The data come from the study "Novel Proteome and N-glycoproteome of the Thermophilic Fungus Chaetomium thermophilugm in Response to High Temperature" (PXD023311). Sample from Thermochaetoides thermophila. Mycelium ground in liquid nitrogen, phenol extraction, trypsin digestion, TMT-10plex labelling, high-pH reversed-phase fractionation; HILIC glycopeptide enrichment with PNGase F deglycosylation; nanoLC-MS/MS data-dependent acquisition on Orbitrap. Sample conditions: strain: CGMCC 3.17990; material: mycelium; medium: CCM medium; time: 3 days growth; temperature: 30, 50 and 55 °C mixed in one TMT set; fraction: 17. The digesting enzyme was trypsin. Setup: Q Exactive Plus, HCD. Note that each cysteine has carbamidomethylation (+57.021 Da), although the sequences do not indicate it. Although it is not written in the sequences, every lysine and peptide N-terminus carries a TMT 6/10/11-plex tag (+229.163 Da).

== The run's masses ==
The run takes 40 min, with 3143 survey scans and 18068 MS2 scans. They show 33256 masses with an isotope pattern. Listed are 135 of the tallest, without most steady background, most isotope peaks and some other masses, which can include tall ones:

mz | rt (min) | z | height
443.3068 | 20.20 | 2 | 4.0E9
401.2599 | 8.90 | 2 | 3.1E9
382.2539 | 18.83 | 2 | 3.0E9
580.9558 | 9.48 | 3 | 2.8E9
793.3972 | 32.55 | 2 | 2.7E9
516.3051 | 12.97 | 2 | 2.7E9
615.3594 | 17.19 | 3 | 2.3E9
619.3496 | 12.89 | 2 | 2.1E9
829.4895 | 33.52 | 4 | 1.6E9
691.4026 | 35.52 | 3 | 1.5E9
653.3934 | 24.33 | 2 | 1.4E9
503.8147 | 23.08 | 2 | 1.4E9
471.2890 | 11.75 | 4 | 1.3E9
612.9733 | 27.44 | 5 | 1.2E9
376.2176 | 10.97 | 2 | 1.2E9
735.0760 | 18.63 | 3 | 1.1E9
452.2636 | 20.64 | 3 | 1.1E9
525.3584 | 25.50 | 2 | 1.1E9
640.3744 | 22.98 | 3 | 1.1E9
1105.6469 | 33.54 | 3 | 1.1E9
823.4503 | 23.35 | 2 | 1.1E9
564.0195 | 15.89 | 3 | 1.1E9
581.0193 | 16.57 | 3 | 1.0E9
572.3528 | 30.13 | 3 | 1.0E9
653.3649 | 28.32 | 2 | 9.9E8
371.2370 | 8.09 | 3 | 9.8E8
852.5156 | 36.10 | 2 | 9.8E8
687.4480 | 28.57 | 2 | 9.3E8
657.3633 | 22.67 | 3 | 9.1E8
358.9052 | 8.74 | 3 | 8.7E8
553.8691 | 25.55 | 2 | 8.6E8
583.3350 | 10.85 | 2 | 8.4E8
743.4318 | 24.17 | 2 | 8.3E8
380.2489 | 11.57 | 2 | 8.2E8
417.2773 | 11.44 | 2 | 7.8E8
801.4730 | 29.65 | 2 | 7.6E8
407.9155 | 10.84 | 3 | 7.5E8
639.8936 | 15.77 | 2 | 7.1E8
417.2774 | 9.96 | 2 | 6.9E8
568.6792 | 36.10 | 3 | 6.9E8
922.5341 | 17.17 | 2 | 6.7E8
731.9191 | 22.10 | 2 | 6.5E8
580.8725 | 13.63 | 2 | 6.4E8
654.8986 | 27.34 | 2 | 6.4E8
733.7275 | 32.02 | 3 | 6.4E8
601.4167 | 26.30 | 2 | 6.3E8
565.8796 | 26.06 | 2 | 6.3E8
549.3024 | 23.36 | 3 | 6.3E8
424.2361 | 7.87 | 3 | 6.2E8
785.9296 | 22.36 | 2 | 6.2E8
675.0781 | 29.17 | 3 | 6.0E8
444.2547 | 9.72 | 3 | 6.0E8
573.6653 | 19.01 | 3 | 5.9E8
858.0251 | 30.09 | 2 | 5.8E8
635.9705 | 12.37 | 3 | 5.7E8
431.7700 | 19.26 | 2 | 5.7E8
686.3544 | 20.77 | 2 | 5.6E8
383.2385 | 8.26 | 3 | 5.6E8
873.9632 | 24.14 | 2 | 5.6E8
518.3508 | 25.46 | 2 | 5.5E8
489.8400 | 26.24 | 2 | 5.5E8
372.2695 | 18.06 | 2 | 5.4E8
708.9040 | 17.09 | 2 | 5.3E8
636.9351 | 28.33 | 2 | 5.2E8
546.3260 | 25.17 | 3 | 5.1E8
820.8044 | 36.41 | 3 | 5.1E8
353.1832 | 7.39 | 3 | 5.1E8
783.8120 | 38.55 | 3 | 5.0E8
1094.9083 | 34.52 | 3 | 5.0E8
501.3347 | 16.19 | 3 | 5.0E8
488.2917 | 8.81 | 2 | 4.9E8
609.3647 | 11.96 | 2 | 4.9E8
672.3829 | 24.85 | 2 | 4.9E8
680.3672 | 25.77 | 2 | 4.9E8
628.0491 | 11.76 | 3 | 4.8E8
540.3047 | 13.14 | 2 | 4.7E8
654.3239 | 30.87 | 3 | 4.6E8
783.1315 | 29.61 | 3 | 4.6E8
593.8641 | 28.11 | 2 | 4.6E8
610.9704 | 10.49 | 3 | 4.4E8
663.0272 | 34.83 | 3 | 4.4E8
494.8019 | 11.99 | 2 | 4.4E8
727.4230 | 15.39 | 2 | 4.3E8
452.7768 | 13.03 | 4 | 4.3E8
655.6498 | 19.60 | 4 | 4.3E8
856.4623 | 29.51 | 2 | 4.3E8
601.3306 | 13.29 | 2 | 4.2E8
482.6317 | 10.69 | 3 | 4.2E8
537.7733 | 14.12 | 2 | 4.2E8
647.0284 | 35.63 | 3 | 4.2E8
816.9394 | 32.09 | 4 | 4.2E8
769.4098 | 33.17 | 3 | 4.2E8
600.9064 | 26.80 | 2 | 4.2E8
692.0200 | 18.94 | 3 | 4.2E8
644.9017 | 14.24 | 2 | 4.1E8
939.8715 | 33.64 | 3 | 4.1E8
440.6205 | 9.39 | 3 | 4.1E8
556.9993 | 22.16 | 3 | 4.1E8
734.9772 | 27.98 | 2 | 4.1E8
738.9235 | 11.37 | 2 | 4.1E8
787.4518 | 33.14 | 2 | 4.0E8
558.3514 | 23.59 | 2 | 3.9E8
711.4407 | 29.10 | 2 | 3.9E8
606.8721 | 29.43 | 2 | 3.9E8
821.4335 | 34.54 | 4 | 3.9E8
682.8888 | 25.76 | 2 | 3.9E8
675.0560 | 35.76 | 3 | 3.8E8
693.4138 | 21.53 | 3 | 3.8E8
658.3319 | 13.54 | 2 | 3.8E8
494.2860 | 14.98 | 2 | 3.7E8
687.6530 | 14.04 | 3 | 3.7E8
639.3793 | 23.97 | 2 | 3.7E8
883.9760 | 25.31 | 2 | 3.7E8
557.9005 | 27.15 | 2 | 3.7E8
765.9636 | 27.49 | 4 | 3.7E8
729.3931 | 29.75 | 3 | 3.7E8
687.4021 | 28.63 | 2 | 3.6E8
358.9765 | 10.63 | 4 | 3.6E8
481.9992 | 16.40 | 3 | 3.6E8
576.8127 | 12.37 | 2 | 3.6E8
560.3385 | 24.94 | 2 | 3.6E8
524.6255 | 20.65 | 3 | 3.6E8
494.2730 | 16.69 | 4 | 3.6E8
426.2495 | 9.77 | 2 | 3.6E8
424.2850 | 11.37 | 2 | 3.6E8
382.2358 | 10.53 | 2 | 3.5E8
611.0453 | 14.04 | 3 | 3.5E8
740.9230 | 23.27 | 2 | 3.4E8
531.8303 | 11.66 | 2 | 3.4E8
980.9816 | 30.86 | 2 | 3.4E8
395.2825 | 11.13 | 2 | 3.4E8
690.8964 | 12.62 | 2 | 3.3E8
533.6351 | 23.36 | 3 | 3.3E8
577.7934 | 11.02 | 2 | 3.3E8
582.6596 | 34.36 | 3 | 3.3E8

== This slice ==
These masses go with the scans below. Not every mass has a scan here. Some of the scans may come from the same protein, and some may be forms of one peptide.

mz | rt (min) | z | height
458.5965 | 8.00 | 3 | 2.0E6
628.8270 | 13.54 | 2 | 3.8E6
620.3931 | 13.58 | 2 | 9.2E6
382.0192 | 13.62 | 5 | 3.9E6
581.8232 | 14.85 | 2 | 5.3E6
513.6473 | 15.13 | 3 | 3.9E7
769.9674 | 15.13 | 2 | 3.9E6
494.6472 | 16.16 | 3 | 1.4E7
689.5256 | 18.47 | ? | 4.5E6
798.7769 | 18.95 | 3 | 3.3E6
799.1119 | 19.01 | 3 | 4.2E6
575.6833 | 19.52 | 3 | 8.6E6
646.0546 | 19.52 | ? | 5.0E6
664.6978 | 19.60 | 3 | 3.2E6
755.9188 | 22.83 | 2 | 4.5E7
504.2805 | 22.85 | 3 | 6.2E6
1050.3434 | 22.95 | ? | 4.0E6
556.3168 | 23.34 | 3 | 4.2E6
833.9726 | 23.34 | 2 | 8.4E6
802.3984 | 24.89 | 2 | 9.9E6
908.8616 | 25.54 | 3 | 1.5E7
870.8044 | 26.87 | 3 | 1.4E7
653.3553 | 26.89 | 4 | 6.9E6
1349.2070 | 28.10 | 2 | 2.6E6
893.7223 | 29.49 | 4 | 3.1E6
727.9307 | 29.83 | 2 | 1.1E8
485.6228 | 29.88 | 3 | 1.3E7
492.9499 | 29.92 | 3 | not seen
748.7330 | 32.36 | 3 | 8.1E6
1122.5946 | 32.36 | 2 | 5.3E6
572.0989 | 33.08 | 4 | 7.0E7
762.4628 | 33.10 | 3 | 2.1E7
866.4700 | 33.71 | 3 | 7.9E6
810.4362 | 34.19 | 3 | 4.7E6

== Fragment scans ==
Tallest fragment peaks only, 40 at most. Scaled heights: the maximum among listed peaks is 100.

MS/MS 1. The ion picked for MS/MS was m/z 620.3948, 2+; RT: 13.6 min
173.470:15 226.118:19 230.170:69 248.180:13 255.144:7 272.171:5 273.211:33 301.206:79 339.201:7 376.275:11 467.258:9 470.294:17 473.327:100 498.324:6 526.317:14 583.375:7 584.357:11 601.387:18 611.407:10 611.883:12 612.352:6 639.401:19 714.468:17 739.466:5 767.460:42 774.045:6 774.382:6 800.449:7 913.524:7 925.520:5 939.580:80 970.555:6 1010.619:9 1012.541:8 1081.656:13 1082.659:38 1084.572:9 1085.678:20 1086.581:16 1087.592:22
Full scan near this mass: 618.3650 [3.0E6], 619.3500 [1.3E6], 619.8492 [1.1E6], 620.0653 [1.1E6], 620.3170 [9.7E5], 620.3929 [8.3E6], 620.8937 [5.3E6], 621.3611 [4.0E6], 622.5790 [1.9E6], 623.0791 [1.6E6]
Likeliest peptide: APQIQPK (very high, 99%)
Assignments:
y1: 376.28
y2: 473.33
y3: 601.39
y4: 714.47
y6: 939.58
y6^2: 470.29
b1: 301.21
b3: 526.32
b4: 639.40
b5: 767.46
y3-18: 583.38
y3-17: 584.36
a1: 273.21
a3: 498.32
a4: 611.41
a5: 739.47
prec-17^2: 611.88
PQ internal: 226.12
PQI internal: 339.20
PQIQ internal: 467.26
cleaved tag: 230.17

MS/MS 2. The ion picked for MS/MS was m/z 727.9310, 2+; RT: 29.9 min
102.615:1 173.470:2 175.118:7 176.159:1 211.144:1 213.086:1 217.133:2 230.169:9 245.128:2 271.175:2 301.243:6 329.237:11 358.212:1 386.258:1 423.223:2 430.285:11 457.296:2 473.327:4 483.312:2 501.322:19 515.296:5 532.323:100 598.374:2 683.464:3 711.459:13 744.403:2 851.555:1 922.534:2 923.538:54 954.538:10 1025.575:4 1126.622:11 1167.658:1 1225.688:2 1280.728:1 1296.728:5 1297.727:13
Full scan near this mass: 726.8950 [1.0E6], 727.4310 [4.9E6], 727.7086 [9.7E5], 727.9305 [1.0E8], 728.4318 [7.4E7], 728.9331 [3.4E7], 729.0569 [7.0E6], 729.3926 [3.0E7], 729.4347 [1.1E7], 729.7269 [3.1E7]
Likeliest peptide: VTAPLPDPFLR (very high, 99%)
Assignments:
y1: 175.12
y4: 532.32
y6: 744.40
y8: 954.54
y9: 1025.58
y10: 1126.62
b1: 329.24
b2: 430.29
b3: 501.32
b4: 598.37
b5: 711.46
b7: 923.54
b9: 1167.66
y2-17: 271.18
y4-17: 515.30
b3-18: 483.31
a1: 301.24
a3: 473.33
a5: 683.46
PL internal: 211.14
PD internal: 213.09
PF-28 internal: 217.13
PF internal: 245.13
PFL internal: 358.21
PLPD internal: 423.22
cleaved tag: 230.17

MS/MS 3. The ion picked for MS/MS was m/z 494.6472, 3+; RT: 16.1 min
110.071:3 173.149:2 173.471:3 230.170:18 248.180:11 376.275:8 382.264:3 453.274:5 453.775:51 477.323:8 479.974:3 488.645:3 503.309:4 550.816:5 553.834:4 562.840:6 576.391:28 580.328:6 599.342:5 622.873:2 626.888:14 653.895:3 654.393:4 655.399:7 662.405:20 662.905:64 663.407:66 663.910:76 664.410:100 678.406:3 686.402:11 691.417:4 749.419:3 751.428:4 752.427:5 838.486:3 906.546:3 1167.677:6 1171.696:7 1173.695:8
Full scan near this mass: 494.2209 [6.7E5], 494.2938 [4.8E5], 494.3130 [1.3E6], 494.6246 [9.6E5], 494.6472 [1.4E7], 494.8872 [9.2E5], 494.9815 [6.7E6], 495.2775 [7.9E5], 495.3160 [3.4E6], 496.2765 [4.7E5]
Likeliest peptide: GKFDVTK (very high, 99%)
Assignments:
y1: 376.28
y2: 477.32
y3: 576.39
y4: 691.42
y5: 838.49
b4: 906.55
b4^2: 453.78
b5^2: 503.31
b6^2: 553.83
prec-18^3: 488.65
cleaved tag: 230.17

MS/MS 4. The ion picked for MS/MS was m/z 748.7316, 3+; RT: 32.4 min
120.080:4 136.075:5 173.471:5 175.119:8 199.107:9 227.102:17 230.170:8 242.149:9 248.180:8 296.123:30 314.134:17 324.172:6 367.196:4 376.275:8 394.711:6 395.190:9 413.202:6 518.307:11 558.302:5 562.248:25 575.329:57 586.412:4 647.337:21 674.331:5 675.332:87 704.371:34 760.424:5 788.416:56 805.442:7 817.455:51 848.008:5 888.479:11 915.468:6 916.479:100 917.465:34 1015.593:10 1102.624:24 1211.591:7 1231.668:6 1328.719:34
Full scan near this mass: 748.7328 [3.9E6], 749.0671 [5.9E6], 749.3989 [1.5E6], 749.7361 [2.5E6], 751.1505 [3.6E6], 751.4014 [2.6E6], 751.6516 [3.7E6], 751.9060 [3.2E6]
Likeliest peptide: DCGILQPESVVLEGPVFR (very high, 99%)
Assignments:
y1: 175.12
y4: 518.31
y5: 575.33
y6: 704.37
y7: 817.46
y9: 1015.59
y10: 1102.62
y11: 1231.67
y12: 1328.72
b3: 562.25
b4: 675.33
b5: 788.42
b6: 916.48
y5-17: 558.30
b9-18: 1211.59
a4: 647.34
a5: 760.42
a6: 888.48
PE-28 internal: 199.11
PE internal: 227.10
LQ internal: 242.15
PES-18 internal: 296.12
PES internal: 314.13
PESV internal: 413.20
immonium F: 120.08
cleaved tag: 230.17

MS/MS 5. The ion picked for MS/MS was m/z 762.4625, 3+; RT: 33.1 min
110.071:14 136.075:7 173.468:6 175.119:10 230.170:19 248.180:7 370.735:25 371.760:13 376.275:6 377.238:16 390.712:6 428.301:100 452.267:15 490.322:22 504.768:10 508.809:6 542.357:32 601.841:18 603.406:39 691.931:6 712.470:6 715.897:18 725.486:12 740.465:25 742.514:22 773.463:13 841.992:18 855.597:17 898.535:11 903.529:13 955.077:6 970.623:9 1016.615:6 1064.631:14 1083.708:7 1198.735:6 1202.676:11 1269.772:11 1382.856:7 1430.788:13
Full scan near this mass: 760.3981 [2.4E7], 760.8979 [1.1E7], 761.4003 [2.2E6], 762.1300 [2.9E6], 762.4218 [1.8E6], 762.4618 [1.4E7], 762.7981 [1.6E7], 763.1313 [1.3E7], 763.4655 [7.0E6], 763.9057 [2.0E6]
Likeliest peptide: FILHYIADLDIPIKR (very high, 99%)
Assignments:
y1: 175.12
y4: 742.51
y4^2: 371.76
y5: 855.60
y5^2: 428.30
y6: 970.62
y7: 1083.71
y7^2: 542.36
y8: 1198.74
y9: 1269.77
y10: 1382.86
y10^2: 691.93
y11^2: 773.46
y12^2: 841.99
y13^2: 898.54
y14^2: 955.08
b1: 377.24
b2: 490.32
b3: 603.41
b4: 740.47
b4^2: 370.74
b5: 903.53
b5^2: 452.27
b6: 1016.62
b6^2: 508.81
b8: 1202.68
b8^2: 601.84
b10: 1430.79
b10^2: 715.90
y4-17: 725.49
a4: 712.47
immonium H: 110.07
immonium Y: 136.08
cleaved tag: 230.17

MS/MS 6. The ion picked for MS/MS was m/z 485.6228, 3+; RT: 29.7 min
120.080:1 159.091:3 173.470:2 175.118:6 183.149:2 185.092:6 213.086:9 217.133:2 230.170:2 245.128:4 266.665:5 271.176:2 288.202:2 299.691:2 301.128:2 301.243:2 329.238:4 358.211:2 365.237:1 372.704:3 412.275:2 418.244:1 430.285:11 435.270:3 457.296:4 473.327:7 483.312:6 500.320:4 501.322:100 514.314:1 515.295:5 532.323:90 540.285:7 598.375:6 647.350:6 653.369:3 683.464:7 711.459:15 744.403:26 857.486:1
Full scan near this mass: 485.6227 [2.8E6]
Same neutral mass as scan 2, in a different charge state and at about the same time. Shared peaks include scan 2's b1, b2, b3, b4, b5, y1, y4 and y6.
Likeliest peptide: VTAPLPDPFLR (very high, 99%)
Assignments:
y1: 175.12
y2: 288.20
y3: 435.27
y4: 532.32
y4^2: 266.67
y5: 647.35
y6: 744.40
y6^2: 372.70
y7: 857.49
b1: 329.24
b2: 430.29
b3: 501.32
b4: 598.38
b5: 711.46
y2-17: 271.18
y3-17: 418.24
y4-18: 514.31
y4-17: 515.30
b2-18: 412.28
b3-18: 483.31
a1: 301.24
a3: 473.33
a5: 683.46
PD-28 internal: 185.09
PD internal: 213.09
PF-28 internal: 217.13
PF internal: 245.13
PFL internal: 358.21
immonium F: 120.08
cleaved tag: 230.17

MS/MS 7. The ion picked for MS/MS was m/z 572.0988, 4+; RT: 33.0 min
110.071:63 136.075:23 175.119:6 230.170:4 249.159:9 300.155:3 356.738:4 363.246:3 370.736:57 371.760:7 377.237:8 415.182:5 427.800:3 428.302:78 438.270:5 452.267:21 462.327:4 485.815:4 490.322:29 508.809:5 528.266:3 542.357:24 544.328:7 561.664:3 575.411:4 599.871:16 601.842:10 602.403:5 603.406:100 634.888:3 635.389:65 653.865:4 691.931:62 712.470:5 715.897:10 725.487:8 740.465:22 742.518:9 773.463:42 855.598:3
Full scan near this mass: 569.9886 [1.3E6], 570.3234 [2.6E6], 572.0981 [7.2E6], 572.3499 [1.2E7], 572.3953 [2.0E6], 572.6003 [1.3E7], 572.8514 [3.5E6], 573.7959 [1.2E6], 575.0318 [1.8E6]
The same neutral mass as scan 5, at another charge and at about the same time. Shared peaks include that scan's y1, y4, y4^2, y5, y5^2, y7^2, y10^2 and y11^2.
Likeliest peptide: FILHYIADLDIPIKR (very high, 99%)
Assignments:
y1: 175.12
y4: 742.52
y4^2: 371.76
y5: 855.60
y5^2: 428.30
y6^2: 485.82
y7^2: 542.36
y8^2: 599.87
y9^2: 635.39
y10^2: 691.93
y11^2: 773.46
y12^3: 561.66
b1: 377.24
b2: 490.32
b3: 603.41
b4: 740.47
b4^2: 370.74
b5^2: 452.27
b6^2: 508.81
b7^2: 544.33
b8^2: 601.84
b10^2: 715.90
y4-17: 725.49
y4-17^2: 363.25
a2: 462.33
a3: 575.41
a4: 712.47
IAD internal: 300.16
ADLD internal: 415.18
immonium H: 110.07
immonium Y: 136.08
cleaved tag: 230.17

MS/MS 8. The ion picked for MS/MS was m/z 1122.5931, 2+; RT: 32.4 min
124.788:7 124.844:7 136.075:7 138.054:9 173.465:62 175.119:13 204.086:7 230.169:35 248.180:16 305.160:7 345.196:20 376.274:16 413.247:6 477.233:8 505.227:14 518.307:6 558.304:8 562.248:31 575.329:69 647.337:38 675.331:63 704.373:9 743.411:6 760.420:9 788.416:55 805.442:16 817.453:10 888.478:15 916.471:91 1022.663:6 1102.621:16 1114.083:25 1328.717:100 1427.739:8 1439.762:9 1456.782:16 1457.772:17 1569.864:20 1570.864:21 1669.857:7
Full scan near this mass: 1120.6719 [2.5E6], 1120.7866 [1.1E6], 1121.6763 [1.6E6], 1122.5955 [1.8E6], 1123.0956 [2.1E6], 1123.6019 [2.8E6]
The same neutral mass as scan 4, in a different charge state and at about the same time. Shared peaks include that scan's b6, y1, y4, y5, y6, y7, y10 and y12.
Likeliest peptide: DCGILQPESVVLEGPVFR (very high, 99%)
Assignments:
y1: 175.12
y4: 518.31
y5: 575.33
y6: 704.37
y7: 817.45
y10: 1102.62
y12: 1328.72
y13: 1456.78
y14: 1569.86
b1: 345.20
b2: 505.23
b3: 562.25
b4: 675.33
b5: 788.42
b6: 916.47
b11: 1427.74
b13: 1669.86
y2-17: 305.16
y5-17: 558.30
y13-17: 1439.76
a2: 477.23
a4: 647.34
a5: 760.42
a6: 888.48
prec-17^2: 1114.08
cleaved tag: 230.17
y14 13C: 1570.86

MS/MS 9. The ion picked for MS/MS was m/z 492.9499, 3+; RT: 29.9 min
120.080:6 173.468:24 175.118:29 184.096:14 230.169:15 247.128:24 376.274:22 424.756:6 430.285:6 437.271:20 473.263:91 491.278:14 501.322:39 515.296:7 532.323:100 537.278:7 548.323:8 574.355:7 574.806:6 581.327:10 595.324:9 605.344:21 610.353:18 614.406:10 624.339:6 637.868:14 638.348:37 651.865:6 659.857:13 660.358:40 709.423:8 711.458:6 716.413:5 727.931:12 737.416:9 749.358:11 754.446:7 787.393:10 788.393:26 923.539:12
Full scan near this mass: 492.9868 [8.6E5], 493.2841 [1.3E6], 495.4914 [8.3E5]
Against scan 2, this peptide measures about 21.98 Da heavier. Recurring here: scan 2's b2, b3, b5, y1 and y4.
Likeliest peptide: VTAPLPDPFLR with a sodium ion in place of a proton (+21.982 Da); the site is not settled (high, 90%)
Assignments:
y1: 175.12
y4: 532.32
y10^2: 574.81
b2: 430.29
b3: 501.32
b5: 711.46
y4-17: 515.30
y6-17: 749.36
immonium F: 120.08
cleaved tag: 230.17

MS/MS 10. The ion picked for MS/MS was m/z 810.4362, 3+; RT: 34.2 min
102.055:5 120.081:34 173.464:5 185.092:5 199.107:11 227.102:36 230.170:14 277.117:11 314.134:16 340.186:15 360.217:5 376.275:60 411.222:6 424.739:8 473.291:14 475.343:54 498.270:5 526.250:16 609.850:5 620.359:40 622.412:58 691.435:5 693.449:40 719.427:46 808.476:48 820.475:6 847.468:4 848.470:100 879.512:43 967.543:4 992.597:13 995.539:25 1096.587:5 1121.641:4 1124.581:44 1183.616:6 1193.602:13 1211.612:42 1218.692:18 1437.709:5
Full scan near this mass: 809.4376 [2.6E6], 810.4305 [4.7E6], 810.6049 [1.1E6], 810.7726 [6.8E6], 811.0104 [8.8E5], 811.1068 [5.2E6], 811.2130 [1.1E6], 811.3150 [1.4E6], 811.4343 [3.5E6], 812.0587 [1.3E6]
Likeliest peptide: GSVFVEFESPELADAFVK (very high, 99%)
Assignments:
y1: 376.28
y2: 475.34
y3: 622.41
y4: 693.45
y5: 808.48
y6: 879.51
y7: 992.60
y8: 1121.64
y9: 1218.69
y9^2: 609.85
b3: 473.29
b4: 620.36
b5: 719.43
b6: 848.47
b7: 995.54
b8: 1124.58
b9: 1211.61
b11: 1437.71
b9-18: 1193.60
a5: 691.44
a6: 820.48
a7: 967.54
a8: 1096.59
a9: 1183.62
SP internal: 185.09
PE-28 internal: 199.11
PE internal: 227.10
EF internal: 277.12
ESP internal: 314.13
PEL internal: 340.19
PELA internal: 411.22
PELAD internal: 526.25
immonium E: 102.06
immonium F: 120.08
cleaved tag: 230.17

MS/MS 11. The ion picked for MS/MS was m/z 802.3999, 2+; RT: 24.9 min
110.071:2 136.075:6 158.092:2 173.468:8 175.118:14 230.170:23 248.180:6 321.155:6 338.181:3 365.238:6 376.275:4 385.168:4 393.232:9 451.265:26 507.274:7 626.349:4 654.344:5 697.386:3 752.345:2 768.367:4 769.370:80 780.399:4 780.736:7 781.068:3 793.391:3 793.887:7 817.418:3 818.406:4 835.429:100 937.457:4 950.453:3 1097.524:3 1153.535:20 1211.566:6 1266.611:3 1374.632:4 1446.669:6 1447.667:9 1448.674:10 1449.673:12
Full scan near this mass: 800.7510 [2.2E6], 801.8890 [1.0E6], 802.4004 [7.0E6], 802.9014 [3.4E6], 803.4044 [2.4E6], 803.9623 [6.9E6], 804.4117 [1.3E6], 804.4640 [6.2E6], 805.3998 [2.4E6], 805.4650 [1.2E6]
Likeliest peptide: YNFDPATDIYR (very high, 99%)
Assignments:
y1: 175.12
y2: 338.18
y3: 451.27
y7: 835.43
y8: 950.45
y9: 1097.52
y10: 1211.57
b1: 393.23
b2: 507.27
b3: 654.34
b4: 769.37
b6: 937.46
b8: 1153.54
b9: 1266.61
y1-17: 158.09
y2-17: 321.16
y7-18: 817.42
y7-17: 818.41
b4-17: 752.35
a1: 365.24
a3: 626.35
prec-18^2: 793.39
prec-17^2: 793.89
DPAT internal: 385.17
immonium Y: 136.08
cleaved tag: 230.17

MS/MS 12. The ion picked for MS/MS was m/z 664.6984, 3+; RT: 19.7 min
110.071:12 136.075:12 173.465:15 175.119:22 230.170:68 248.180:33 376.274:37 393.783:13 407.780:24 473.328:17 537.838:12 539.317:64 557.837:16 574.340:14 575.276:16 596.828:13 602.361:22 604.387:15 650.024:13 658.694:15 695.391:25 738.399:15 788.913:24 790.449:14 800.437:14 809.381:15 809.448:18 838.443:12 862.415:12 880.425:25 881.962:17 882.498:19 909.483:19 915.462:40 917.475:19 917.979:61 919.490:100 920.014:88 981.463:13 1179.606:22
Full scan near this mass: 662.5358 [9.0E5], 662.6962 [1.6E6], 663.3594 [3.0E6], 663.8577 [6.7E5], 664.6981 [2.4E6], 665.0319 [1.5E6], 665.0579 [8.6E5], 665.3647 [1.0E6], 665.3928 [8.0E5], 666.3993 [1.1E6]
Likeliest peptide: SVTGPEDTMAELKR (very high, 99%)
Assignments:
y1: 175.12
y7^2: 539.32
y8^2: 596.83
y11^2: 738.40
y12^2: 788.91
y13^2: 838.44
b4: 574.34
b6: 800.44
b7: 915.46
b13^2: 909.48
prec-18^3: 658.69
cleaved tag: 230.17

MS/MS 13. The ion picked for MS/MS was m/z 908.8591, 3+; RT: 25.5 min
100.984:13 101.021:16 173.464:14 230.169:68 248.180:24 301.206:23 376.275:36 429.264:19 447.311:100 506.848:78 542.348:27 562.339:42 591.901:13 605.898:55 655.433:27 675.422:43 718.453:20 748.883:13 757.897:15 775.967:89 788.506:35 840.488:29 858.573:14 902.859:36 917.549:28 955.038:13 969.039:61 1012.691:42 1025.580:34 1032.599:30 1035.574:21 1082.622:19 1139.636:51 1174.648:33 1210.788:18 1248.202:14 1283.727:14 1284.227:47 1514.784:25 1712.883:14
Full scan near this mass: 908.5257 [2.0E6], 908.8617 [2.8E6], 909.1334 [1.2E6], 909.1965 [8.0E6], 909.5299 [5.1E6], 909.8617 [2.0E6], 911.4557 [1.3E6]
Likeliest peptide: AQLLKPTPQDEQELLDAK (very high, 99%)
Assignments:
y1: 376.28
y2: 447.31
y3: 562.34
y4: 675.42
y5: 788.51
y6: 917.55
y8: 1174.65
y11: 1514.78
y11^2: 757.90
y13: 1712.88
y14^2: 1035.57
b1: 301.21
b2: 429.26
b3: 542.35
b4: 655.43
b5: 1012.69
b5^2: 506.85
b7: 1210.79
b7^2: 605.90
b9^2: 718.45
b10^2: 775.97
b11^2: 840.49
b13^2: 969.04
b14^2: 1025.58
b16^2: 1139.64
prec-18^3: 902.86
cleaved tag: 230.17

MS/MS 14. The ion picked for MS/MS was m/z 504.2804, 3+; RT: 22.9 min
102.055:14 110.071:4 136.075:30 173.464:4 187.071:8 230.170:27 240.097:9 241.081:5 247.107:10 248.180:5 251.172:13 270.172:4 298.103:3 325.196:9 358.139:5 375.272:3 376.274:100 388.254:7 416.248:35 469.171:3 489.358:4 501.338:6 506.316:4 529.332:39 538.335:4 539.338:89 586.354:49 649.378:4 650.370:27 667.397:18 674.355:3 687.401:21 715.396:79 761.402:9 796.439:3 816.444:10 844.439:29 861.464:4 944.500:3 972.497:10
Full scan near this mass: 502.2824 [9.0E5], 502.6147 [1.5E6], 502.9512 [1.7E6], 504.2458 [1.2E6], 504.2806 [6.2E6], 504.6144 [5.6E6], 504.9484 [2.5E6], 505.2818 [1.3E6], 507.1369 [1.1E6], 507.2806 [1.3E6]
Likeliest peptide: WIGEEQYK (very high, 99%)
Assignments:
y1: 376.27
y2: 539.34
y2^2: 270.17
y3: 667.40
y4: 796.44
b1: 416.25
b2: 529.33
b3: 586.35
b4: 715.40
b5: 844.44
b6: 972.50
y3-17: 650.37
a1: 388.25
a2: 501.34
a4: 687.40
a5: 816.44
a6: 944.50
GE internal: 187.07
immonium E: 102.06
immonium Y: 136.08
cleaved tag: 230.17

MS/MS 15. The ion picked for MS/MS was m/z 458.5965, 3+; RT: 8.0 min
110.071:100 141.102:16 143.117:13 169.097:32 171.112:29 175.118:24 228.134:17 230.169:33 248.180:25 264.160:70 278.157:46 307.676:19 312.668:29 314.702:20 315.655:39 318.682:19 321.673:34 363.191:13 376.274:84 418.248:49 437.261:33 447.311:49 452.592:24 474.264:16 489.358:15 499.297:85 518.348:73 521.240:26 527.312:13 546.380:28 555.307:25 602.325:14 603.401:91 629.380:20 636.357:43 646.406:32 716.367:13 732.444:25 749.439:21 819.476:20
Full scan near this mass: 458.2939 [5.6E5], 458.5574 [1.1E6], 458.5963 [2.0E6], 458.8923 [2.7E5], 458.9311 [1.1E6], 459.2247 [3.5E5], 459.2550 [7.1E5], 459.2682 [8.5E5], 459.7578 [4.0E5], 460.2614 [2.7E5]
Likeliest peptide: TSHSEGGLK (very high, 99%)
Assignments:
y1: 376.27
y2: 489.36
y3: 546.38
y4: 603.40
y5: 732.44
y6: 819.48
b2: 418.25
b3: 555.31
b3^2: 278.16
b4^2: 321.67
b4-18^2: 312.67
a3: 527.31
prec-18^3: 452.59
GL-28 internal: 143.12
GL internal: 171.11
GGL internal: 228.13
immonium H: 110.07
cleaved tag: 230.17

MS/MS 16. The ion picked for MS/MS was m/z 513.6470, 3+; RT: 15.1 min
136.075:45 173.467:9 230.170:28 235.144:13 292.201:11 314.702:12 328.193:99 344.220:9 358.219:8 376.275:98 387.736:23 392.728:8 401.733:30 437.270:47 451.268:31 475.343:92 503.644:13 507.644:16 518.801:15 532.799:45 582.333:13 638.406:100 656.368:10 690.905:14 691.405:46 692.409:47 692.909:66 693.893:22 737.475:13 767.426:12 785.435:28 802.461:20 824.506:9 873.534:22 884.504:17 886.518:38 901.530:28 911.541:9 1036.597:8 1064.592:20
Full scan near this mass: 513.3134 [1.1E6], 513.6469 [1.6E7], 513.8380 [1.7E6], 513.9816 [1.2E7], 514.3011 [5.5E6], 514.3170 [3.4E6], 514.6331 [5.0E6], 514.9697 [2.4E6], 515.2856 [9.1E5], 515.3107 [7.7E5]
Likeliest peptide: RLESSVYVK (very high, 99%)
Assignments:
y1: 376.28
y2: 475.34
y3: 638.41
y4: 737.48
y5: 824.51
y6: 911.54
b3^2: 314.70
b4^2: 358.22
b5: 802.46
b5^2: 401.73
b6: 901.53
b6^2: 451.27
b7: 1064.59
b7^2: 532.80
b8^2: 582.33
b5-17: 785.44
b5-18^2: 392.73
b6-17: 884.50
a6: 873.53
a7: 1036.60
prec-18^3: 507.64
immonium Y: 136.08
cleaved tag: 230.17

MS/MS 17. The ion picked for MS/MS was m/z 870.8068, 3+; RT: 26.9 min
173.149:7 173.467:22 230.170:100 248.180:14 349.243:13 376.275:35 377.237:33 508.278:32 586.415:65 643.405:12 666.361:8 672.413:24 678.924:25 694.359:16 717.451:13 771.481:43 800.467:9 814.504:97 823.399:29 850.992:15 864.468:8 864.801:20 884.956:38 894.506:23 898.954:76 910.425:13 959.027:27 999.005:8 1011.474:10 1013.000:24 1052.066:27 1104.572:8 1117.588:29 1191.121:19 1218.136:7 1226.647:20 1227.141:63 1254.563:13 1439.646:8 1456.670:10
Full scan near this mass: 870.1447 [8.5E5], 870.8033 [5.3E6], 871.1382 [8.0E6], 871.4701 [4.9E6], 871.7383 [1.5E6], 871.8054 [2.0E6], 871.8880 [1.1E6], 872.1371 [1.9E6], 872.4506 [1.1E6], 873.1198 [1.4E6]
Likeliest peptide: FMWESTGGEANKPMPLK (very high, 99%)
Assignments:
y1: 376.28
y3: 586.42
y4: 717.45
y5: 814.50
y7^2: 643.41
y8^2: 678.92
y11^2: 800.47
y12^2: 850.99
y13^2: 894.51
y14^2: 959.03
y15^2: 1052.07
y16^2: 1117.59
b1: 377.24
b2: 508.28
b3: 694.36
b4: 823.40
b5: 910.43
b6: 1011.47
b9: 1254.56
b11: 1439.65
b12^2: 898.95
b14^2: 1013.00
a1: 349.24
a3: 666.36
prec-18^3: 864.80
cleaved tag: 230.17

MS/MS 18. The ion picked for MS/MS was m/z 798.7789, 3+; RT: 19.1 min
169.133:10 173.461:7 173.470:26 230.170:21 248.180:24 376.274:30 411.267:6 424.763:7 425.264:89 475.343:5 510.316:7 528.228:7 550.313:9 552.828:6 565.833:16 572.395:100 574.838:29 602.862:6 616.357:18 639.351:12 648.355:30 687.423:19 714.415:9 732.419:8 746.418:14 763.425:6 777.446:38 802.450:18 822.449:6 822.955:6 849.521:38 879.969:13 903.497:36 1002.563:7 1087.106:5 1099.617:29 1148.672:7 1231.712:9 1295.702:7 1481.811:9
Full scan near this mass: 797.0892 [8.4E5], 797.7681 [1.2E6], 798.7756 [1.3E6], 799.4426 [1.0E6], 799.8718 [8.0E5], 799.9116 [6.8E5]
Likeliest peptide: KFDPTTM[Oxidation]PVTDDPVK (very high, 99%)
Assignments:
y1: 376.27
y2: 475.34
y3: 572.40
y4: 687.42
y5: 802.45
y6: 903.50
y7: 1002.56
y8: 1099.62
y8^2: 550.31
b3: 849.52
b3^2: 425.26
b6: 1148.67
b6^2: 574.84
b7: 1295.70
b7^2: 648.36
b9^2: 746.42
y12-64: 1481.81
b6-18^2: 565.83
b7-64: 1231.71
b7-18^2: 639.35
prec-64^3: 777.45
PVTDD internal: 528.23
cleaved tag: 230.17

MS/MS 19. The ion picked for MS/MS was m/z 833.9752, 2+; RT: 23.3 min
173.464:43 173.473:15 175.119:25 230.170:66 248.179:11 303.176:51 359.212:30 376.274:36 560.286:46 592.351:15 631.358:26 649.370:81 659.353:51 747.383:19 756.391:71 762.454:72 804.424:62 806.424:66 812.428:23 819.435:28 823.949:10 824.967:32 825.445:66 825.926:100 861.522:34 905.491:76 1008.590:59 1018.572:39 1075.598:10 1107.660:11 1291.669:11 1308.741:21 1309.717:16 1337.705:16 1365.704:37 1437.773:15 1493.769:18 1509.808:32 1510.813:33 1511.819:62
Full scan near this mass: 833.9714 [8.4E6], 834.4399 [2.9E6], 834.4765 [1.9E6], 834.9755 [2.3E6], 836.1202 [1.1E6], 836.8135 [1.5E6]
Likeliest peptide: ESNVFVIGSEK (very high, 99%)
Assignments:
y1: 376.27
y3: 592.35
y4: 649.37
y5: 762.45
y6: 861.52
y7: 1008.59
y8: 1107.66
y10: 1308.74
b1: 359.21
b3: 560.29
b4: 659.35
b5: 806.42
b6: 905.49
b7: 1018.57
b8: 1075.60
b10: 1291.67
y4-18: 631.36
prec-18^2: 824.97
cleaved tag: 230.17

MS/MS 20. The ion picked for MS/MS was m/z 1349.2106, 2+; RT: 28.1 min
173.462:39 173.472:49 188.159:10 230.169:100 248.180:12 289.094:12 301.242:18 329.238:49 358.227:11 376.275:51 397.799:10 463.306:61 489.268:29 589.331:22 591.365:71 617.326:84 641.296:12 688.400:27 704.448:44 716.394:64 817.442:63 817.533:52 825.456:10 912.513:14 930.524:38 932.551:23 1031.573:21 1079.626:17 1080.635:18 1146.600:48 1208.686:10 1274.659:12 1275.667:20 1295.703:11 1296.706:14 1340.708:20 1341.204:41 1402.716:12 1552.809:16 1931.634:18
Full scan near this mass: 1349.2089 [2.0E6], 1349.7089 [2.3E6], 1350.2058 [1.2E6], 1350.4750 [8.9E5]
Likeliest peptide: VCQVTLTDQQSEFDIIQSK (very high, 99%)
Assignments:
y1: 376.28
y2: 463.31
y3: 591.37
y4: 704.45
y5: 817.53
y6: 932.55
y7: 1079.63
y9: 1295.70
b1: 329.24
b2: 489.27
b3: 617.33
b4: 716.39
b5: 817.44
b6: 930.52
b7: 1031.57
b8: 1146.60
b9: 1274.66
b10: 1402.72
b6-18: 912.51
a1: 301.24
a3: 589.33
a4: 688.40
CQ internal: 289.09
cleaved tag: 230.17
y7 13C: 1080.64
y9 13C: 1296.71

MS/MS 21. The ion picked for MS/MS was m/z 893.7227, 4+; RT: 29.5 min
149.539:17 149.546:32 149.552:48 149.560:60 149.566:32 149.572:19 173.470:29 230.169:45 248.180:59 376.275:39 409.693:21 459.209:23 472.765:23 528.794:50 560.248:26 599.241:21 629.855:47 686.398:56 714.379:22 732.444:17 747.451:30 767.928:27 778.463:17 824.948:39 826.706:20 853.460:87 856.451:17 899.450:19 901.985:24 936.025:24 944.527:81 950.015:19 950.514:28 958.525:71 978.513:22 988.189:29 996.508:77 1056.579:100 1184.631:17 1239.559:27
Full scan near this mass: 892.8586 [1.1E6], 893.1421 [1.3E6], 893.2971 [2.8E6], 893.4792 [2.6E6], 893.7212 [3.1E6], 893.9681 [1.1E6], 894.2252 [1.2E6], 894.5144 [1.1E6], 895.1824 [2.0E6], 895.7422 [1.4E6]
Likeliest peptide: NEKGELELYNGPLPDGTNNPPDINVFVR picked at isotope +2 (high, 85%)
Assignments:
y6: 747.45
y9: 1056.58
y9^2: 528.79
b7^2: 629.86
b8^2: 686.40
b9^2: 767.93
b10^2: 824.95
b11^2: 853.46
b12^2: 901.99
b13^2: 958.53
b13-17^2: 950.02
PDGTNN internal: 599.24
cleaved tag: 230.17
b13-17^2 13C: 950.51

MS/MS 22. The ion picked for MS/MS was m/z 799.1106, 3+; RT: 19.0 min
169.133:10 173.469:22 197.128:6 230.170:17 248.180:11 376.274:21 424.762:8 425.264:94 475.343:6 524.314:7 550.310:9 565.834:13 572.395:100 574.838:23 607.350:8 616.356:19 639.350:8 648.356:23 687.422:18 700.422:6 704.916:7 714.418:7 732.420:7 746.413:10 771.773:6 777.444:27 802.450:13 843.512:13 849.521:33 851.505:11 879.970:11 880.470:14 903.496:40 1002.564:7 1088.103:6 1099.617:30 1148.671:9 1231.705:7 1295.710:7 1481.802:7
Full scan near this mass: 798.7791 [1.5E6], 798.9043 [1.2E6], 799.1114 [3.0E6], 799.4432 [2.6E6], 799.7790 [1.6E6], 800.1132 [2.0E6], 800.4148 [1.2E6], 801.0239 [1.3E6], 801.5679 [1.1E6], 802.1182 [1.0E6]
Likeliest peptide: KFDPTTM[Oxidation]PVTDDPVK picked at isotope +1 (very high, 99%)
Assignments:
y1: 376.27
y2: 475.34
y3: 572.40
y4: 687.42
y5: 802.45
y6: 903.50
y7: 1002.56
y8: 1099.62
y8^2: 550.31
b3: 849.52
b3^2: 425.26
b5^2: 524.31
b6: 1148.67
b6^2: 574.84
b7: 1295.71
b7^2: 648.36
b9^2: 746.41
y12-64: 1481.80
b6-18^2: 565.83
b7-64: 1231.71
b7-18^2: 639.35
prec-64^3: 777.44
PV-28 internal: 169.13
PV internal: 197.13
cleaved tag: 230.17

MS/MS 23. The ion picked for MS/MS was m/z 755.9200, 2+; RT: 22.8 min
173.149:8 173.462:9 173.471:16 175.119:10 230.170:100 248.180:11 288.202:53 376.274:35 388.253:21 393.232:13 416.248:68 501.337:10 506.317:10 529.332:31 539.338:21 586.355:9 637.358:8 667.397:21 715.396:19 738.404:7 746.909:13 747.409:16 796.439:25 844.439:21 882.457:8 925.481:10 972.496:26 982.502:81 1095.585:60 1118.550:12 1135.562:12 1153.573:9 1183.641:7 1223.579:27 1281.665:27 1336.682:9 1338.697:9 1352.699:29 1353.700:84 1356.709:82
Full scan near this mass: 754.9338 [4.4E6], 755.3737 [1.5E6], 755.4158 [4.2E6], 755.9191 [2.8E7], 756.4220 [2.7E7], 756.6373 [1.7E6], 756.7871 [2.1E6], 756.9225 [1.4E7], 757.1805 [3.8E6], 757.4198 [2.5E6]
The same neutral mass as scan 14, in a different charge state and at about the same time. Shared peaks include scan 14's b3, b4, b5, b6, y1, y2, y3 and y4.
Likeliest peptide: WIGEEQYK (very high, 99%)
Assignments:
y1: 376.27
y2: 539.34
y3: 667.40
y4: 796.44
y5: 925.48
y6: 982.50
y7: 1095.59
b1: 416.25
b2: 529.33
b3: 586.36
b4: 715.40
b5: 844.44
b6: 972.50
b7: 1135.56
a1: 388.25
a2: 501.34
prec-18^2: 746.91
prec-17^2: 747.41
cleaved tag: 230.17

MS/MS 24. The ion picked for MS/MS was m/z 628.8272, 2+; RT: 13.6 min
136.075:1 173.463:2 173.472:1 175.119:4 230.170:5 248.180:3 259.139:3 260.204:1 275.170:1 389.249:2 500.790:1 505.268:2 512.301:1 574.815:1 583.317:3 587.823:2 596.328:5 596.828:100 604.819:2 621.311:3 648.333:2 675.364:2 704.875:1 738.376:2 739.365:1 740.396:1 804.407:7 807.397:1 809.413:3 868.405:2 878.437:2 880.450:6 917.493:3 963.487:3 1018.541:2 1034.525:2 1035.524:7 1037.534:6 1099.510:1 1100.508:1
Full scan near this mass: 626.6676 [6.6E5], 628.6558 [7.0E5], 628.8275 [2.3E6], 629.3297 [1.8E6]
Likeliest peptide: M[Oxidation]AAGYELTR (high, 90%)
Assignments:
y1: 175.12
y3: 389.25
y6: 738.38
y7: 809.41
y8: 880.45
b5: 739.37
b6: 868.41
y2-17: 259.14
b4-64: 512.30
b5-64: 675.36
b6-64: 804.41
b7-64: 917.49
b7-18: 963.49
b8-64: 1018.54
prec-64^2: 596.83
immonium Y: 136.08
cleaved tag: 230.17

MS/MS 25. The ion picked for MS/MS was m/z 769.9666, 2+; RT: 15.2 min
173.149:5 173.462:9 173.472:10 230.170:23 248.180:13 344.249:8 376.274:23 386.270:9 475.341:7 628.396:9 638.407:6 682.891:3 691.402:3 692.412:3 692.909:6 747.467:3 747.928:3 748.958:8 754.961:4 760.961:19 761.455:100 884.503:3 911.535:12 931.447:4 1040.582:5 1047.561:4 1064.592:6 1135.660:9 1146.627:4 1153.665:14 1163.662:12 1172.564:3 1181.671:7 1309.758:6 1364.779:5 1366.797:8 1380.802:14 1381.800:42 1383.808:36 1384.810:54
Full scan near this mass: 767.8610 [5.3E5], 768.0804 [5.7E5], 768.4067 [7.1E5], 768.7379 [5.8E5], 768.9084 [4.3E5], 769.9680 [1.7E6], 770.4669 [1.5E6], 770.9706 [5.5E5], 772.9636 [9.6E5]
The same neutral mass as scan 16, in a different charge state and at about the same time. Shared peaks include scan 16's b7, y1, y2, y3 and y6.
Likeliest peptide: RLESSVYVK (very high, 99%)
Assignments:
y1: 376.27
y2: 475.34
y3: 638.41
y6: 911.54
y7: 1040.58
y8: 1153.67
b1: 386.27
b3: 628.40
b7: 1064.59
b8: 1163.66
y8-18: 1135.66
b6-17: 884.50
b7-17: 1047.56
b8-17: 1146.63
prec-18^2: 760.96
prec-17^2: 761.46
cleaved tag: 230.17

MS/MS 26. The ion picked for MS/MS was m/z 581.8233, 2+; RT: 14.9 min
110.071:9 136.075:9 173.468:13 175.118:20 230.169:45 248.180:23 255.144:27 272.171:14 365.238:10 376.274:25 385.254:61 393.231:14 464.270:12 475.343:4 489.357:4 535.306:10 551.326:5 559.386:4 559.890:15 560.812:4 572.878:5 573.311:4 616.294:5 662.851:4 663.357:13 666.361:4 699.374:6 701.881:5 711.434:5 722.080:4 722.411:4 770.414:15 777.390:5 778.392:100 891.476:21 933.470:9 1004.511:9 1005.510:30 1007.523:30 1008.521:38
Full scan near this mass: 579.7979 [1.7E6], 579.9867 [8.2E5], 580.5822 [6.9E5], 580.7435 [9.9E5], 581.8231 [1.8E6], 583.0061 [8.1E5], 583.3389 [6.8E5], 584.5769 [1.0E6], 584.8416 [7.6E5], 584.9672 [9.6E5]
Likeliest peptide: YAAQDLPR (very high, 99%)
Assignments:
y1: 175.12
y2: 272.17
y3: 385.25
y6: 699.37
y7: 770.41
b1: 393.23
b2: 464.27
b3: 535.31
b5: 778.39
b6: 891.48
y2-17: 255.14
a1: 365.24
prec-17^2: 573.31
immonium Y: 136.08
cleaved tag: 230.17

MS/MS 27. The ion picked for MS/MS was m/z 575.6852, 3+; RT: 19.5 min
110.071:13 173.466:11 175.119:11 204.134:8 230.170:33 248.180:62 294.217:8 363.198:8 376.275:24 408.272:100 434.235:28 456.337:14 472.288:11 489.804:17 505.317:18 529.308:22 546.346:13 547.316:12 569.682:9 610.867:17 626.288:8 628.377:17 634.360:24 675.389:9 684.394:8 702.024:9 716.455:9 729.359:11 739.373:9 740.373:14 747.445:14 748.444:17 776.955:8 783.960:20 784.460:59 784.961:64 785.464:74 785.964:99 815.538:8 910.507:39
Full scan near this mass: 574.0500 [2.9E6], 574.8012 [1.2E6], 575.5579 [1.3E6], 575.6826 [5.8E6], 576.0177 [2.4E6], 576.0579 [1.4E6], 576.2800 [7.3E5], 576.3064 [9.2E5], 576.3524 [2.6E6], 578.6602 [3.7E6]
Likeliest peptide: KIDYLEEK (very high, 99%)
Assignments:
y1: 376.28
y2: 505.32
y3: 634.36
y4: 747.45
y5: 910.51
b1^2: 294.22
b3: 815.54
b3^2: 408.27
b4^2: 489.80
b5^2: 546.35
b6^2: 610.87
b7^2: 675.39
prec-18^3: 569.68
cleaved tag: 230.17

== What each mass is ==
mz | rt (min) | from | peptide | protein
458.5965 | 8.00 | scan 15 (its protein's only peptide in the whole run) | TSHSEGGLK | ATP-dependent rRNA helicase rrp3-like protein (G0S731) (rests on one peptide)
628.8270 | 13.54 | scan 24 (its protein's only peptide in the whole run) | M[Oxidation]AAGYELTR | Letm1 RBD domain-containing protein (G0SHU7) (rests on one peptide)
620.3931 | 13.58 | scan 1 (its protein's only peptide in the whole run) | APQIQPK | Uncharacterized protein (G0SBI2) (rests on one peptide)
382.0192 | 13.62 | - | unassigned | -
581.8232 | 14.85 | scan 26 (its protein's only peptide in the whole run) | YAAQDLPR | Glutamate decarboxylase (G0S226) (rests on one peptide)
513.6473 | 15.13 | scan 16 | RLESSVYVK | Uncharacterized protein (G0S574)
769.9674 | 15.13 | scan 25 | RLESSVYVK | Uncharacterized protein (G0S574)
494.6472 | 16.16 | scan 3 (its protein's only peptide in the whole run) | GKFDVTK | ribonuclease Z (G0S423) (rests on one peptide)
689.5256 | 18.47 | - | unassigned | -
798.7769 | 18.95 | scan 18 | KFDPTTM[Oxidation]PVTDDPVK | Uncharacterized protein (G0S574)
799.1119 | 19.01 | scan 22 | KFDPTTM[Oxidation]PVTDDPVK picked at isotope +1 | Uncharacterized protein (G0S574)
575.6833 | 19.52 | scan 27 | KIDYLEEK | Uncharacterized protein (G0S574)
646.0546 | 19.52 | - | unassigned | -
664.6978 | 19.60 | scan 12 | SVTGPEDTMAELKR | Phosphomannomutase (G0SBJ8)
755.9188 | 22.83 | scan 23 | WIGEEQYK | Phosphomannomutase (G0SBJ8)
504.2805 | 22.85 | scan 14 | WIGEEQYK | Phosphomannomutase (G0SBJ8)
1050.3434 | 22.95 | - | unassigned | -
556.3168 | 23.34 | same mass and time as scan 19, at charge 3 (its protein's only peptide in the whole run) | ESNVFVIGSEK | 40S ribosomal protein S4 (G0S1A6) (rests on one peptide)
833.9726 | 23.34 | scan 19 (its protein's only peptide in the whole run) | ESNVFVIGSEK | 40S ribosomal protein S4 (G0S1A6) (rests on one peptide)
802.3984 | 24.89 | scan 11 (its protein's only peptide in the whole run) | YNFDPATDIYR | laccase (G0S3A5) (rests on one peptide)
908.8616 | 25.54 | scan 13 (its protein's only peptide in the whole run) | AQLLKPTPQDEQELLDAK | Ribosomal protein/NADH dehydrogenase domain-containing protein (G0S040) (rests on one peptide)
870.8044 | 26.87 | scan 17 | FMWESTGGEANKPMPLK | Uncharacterized protein (G0S574)
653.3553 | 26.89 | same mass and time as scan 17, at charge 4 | FMWESTGGEANKPMPLK | Uncharacterized protein (G0S574)
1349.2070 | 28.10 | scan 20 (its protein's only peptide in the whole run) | VCQVTLTDQQSEFDIIQSK | Phosphotransferase (G0SCG9) (rests on one peptide)
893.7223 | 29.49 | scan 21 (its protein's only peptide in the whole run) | NEKGELELYNGPLPDGTNNPPDINVFVR picked at isotope +2 | ribonuclease Z (G0S423) (rests on one peptide)
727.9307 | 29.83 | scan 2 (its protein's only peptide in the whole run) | VTAPLPDPFLR | cyclin-dependent kinase (G0S7K2) (rests on one peptide)
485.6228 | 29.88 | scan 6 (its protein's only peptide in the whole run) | VTAPLPDPFLR | cyclin-dependent kinase (G0S7K2) (rests on one peptide)
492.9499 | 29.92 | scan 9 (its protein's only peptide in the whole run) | VTAPLPDPFLR plus a sodium ion in place of a proton (+21.982 Da), site not determined | cyclin-dependent kinase (G0S7K2) (rests on one peptide)
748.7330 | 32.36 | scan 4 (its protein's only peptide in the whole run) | DCGILQPESVVLEGPVFR | Calcium-transporting ATPase (G0SAN4) (rests on one peptide)
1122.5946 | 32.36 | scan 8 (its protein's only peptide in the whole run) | DCGILQPESVVLEGPVFR | Calcium-transporting ATPase (G0SAN4) (rests on one peptide)
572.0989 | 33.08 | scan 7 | FILHYIADLDIPIKR | Phosphomannomutase (G0SBJ8)
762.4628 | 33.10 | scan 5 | FILHYIADLDIPIKR | Phosphomannomutase (G0SBJ8)
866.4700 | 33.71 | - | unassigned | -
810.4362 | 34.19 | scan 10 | GSVFVEFESPELADAFVK | Uncharacterized protein (G0S574)

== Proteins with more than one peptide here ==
- Scans 3 and 21: 2 peptides of ribonuclease Z (CTHT_0022280, G0S423, Chaetomium thermophilum). These scans cover residues 1071-1098 and 1130-1136 of its 1682 residues.
- Scans 5, 7, 12, 14 and 23: 3 peptides of Phosphomannomutase (CTHT_0053830, G0SBJ8, Chaetomium thermophilum). These scans cover residues 102-109, 114-128 and 249-262 of its 266 residues.
- Scans 10, 16, 17, 18, 22, 25 and 27: 5 peptides of Uncharacterized protein (CTHT_0032500, G0S574, Chaetomium thermophilum). These scans cover residues 74-88, 107-123, 177-185, 223-240 and 259-266 of its 408 residues.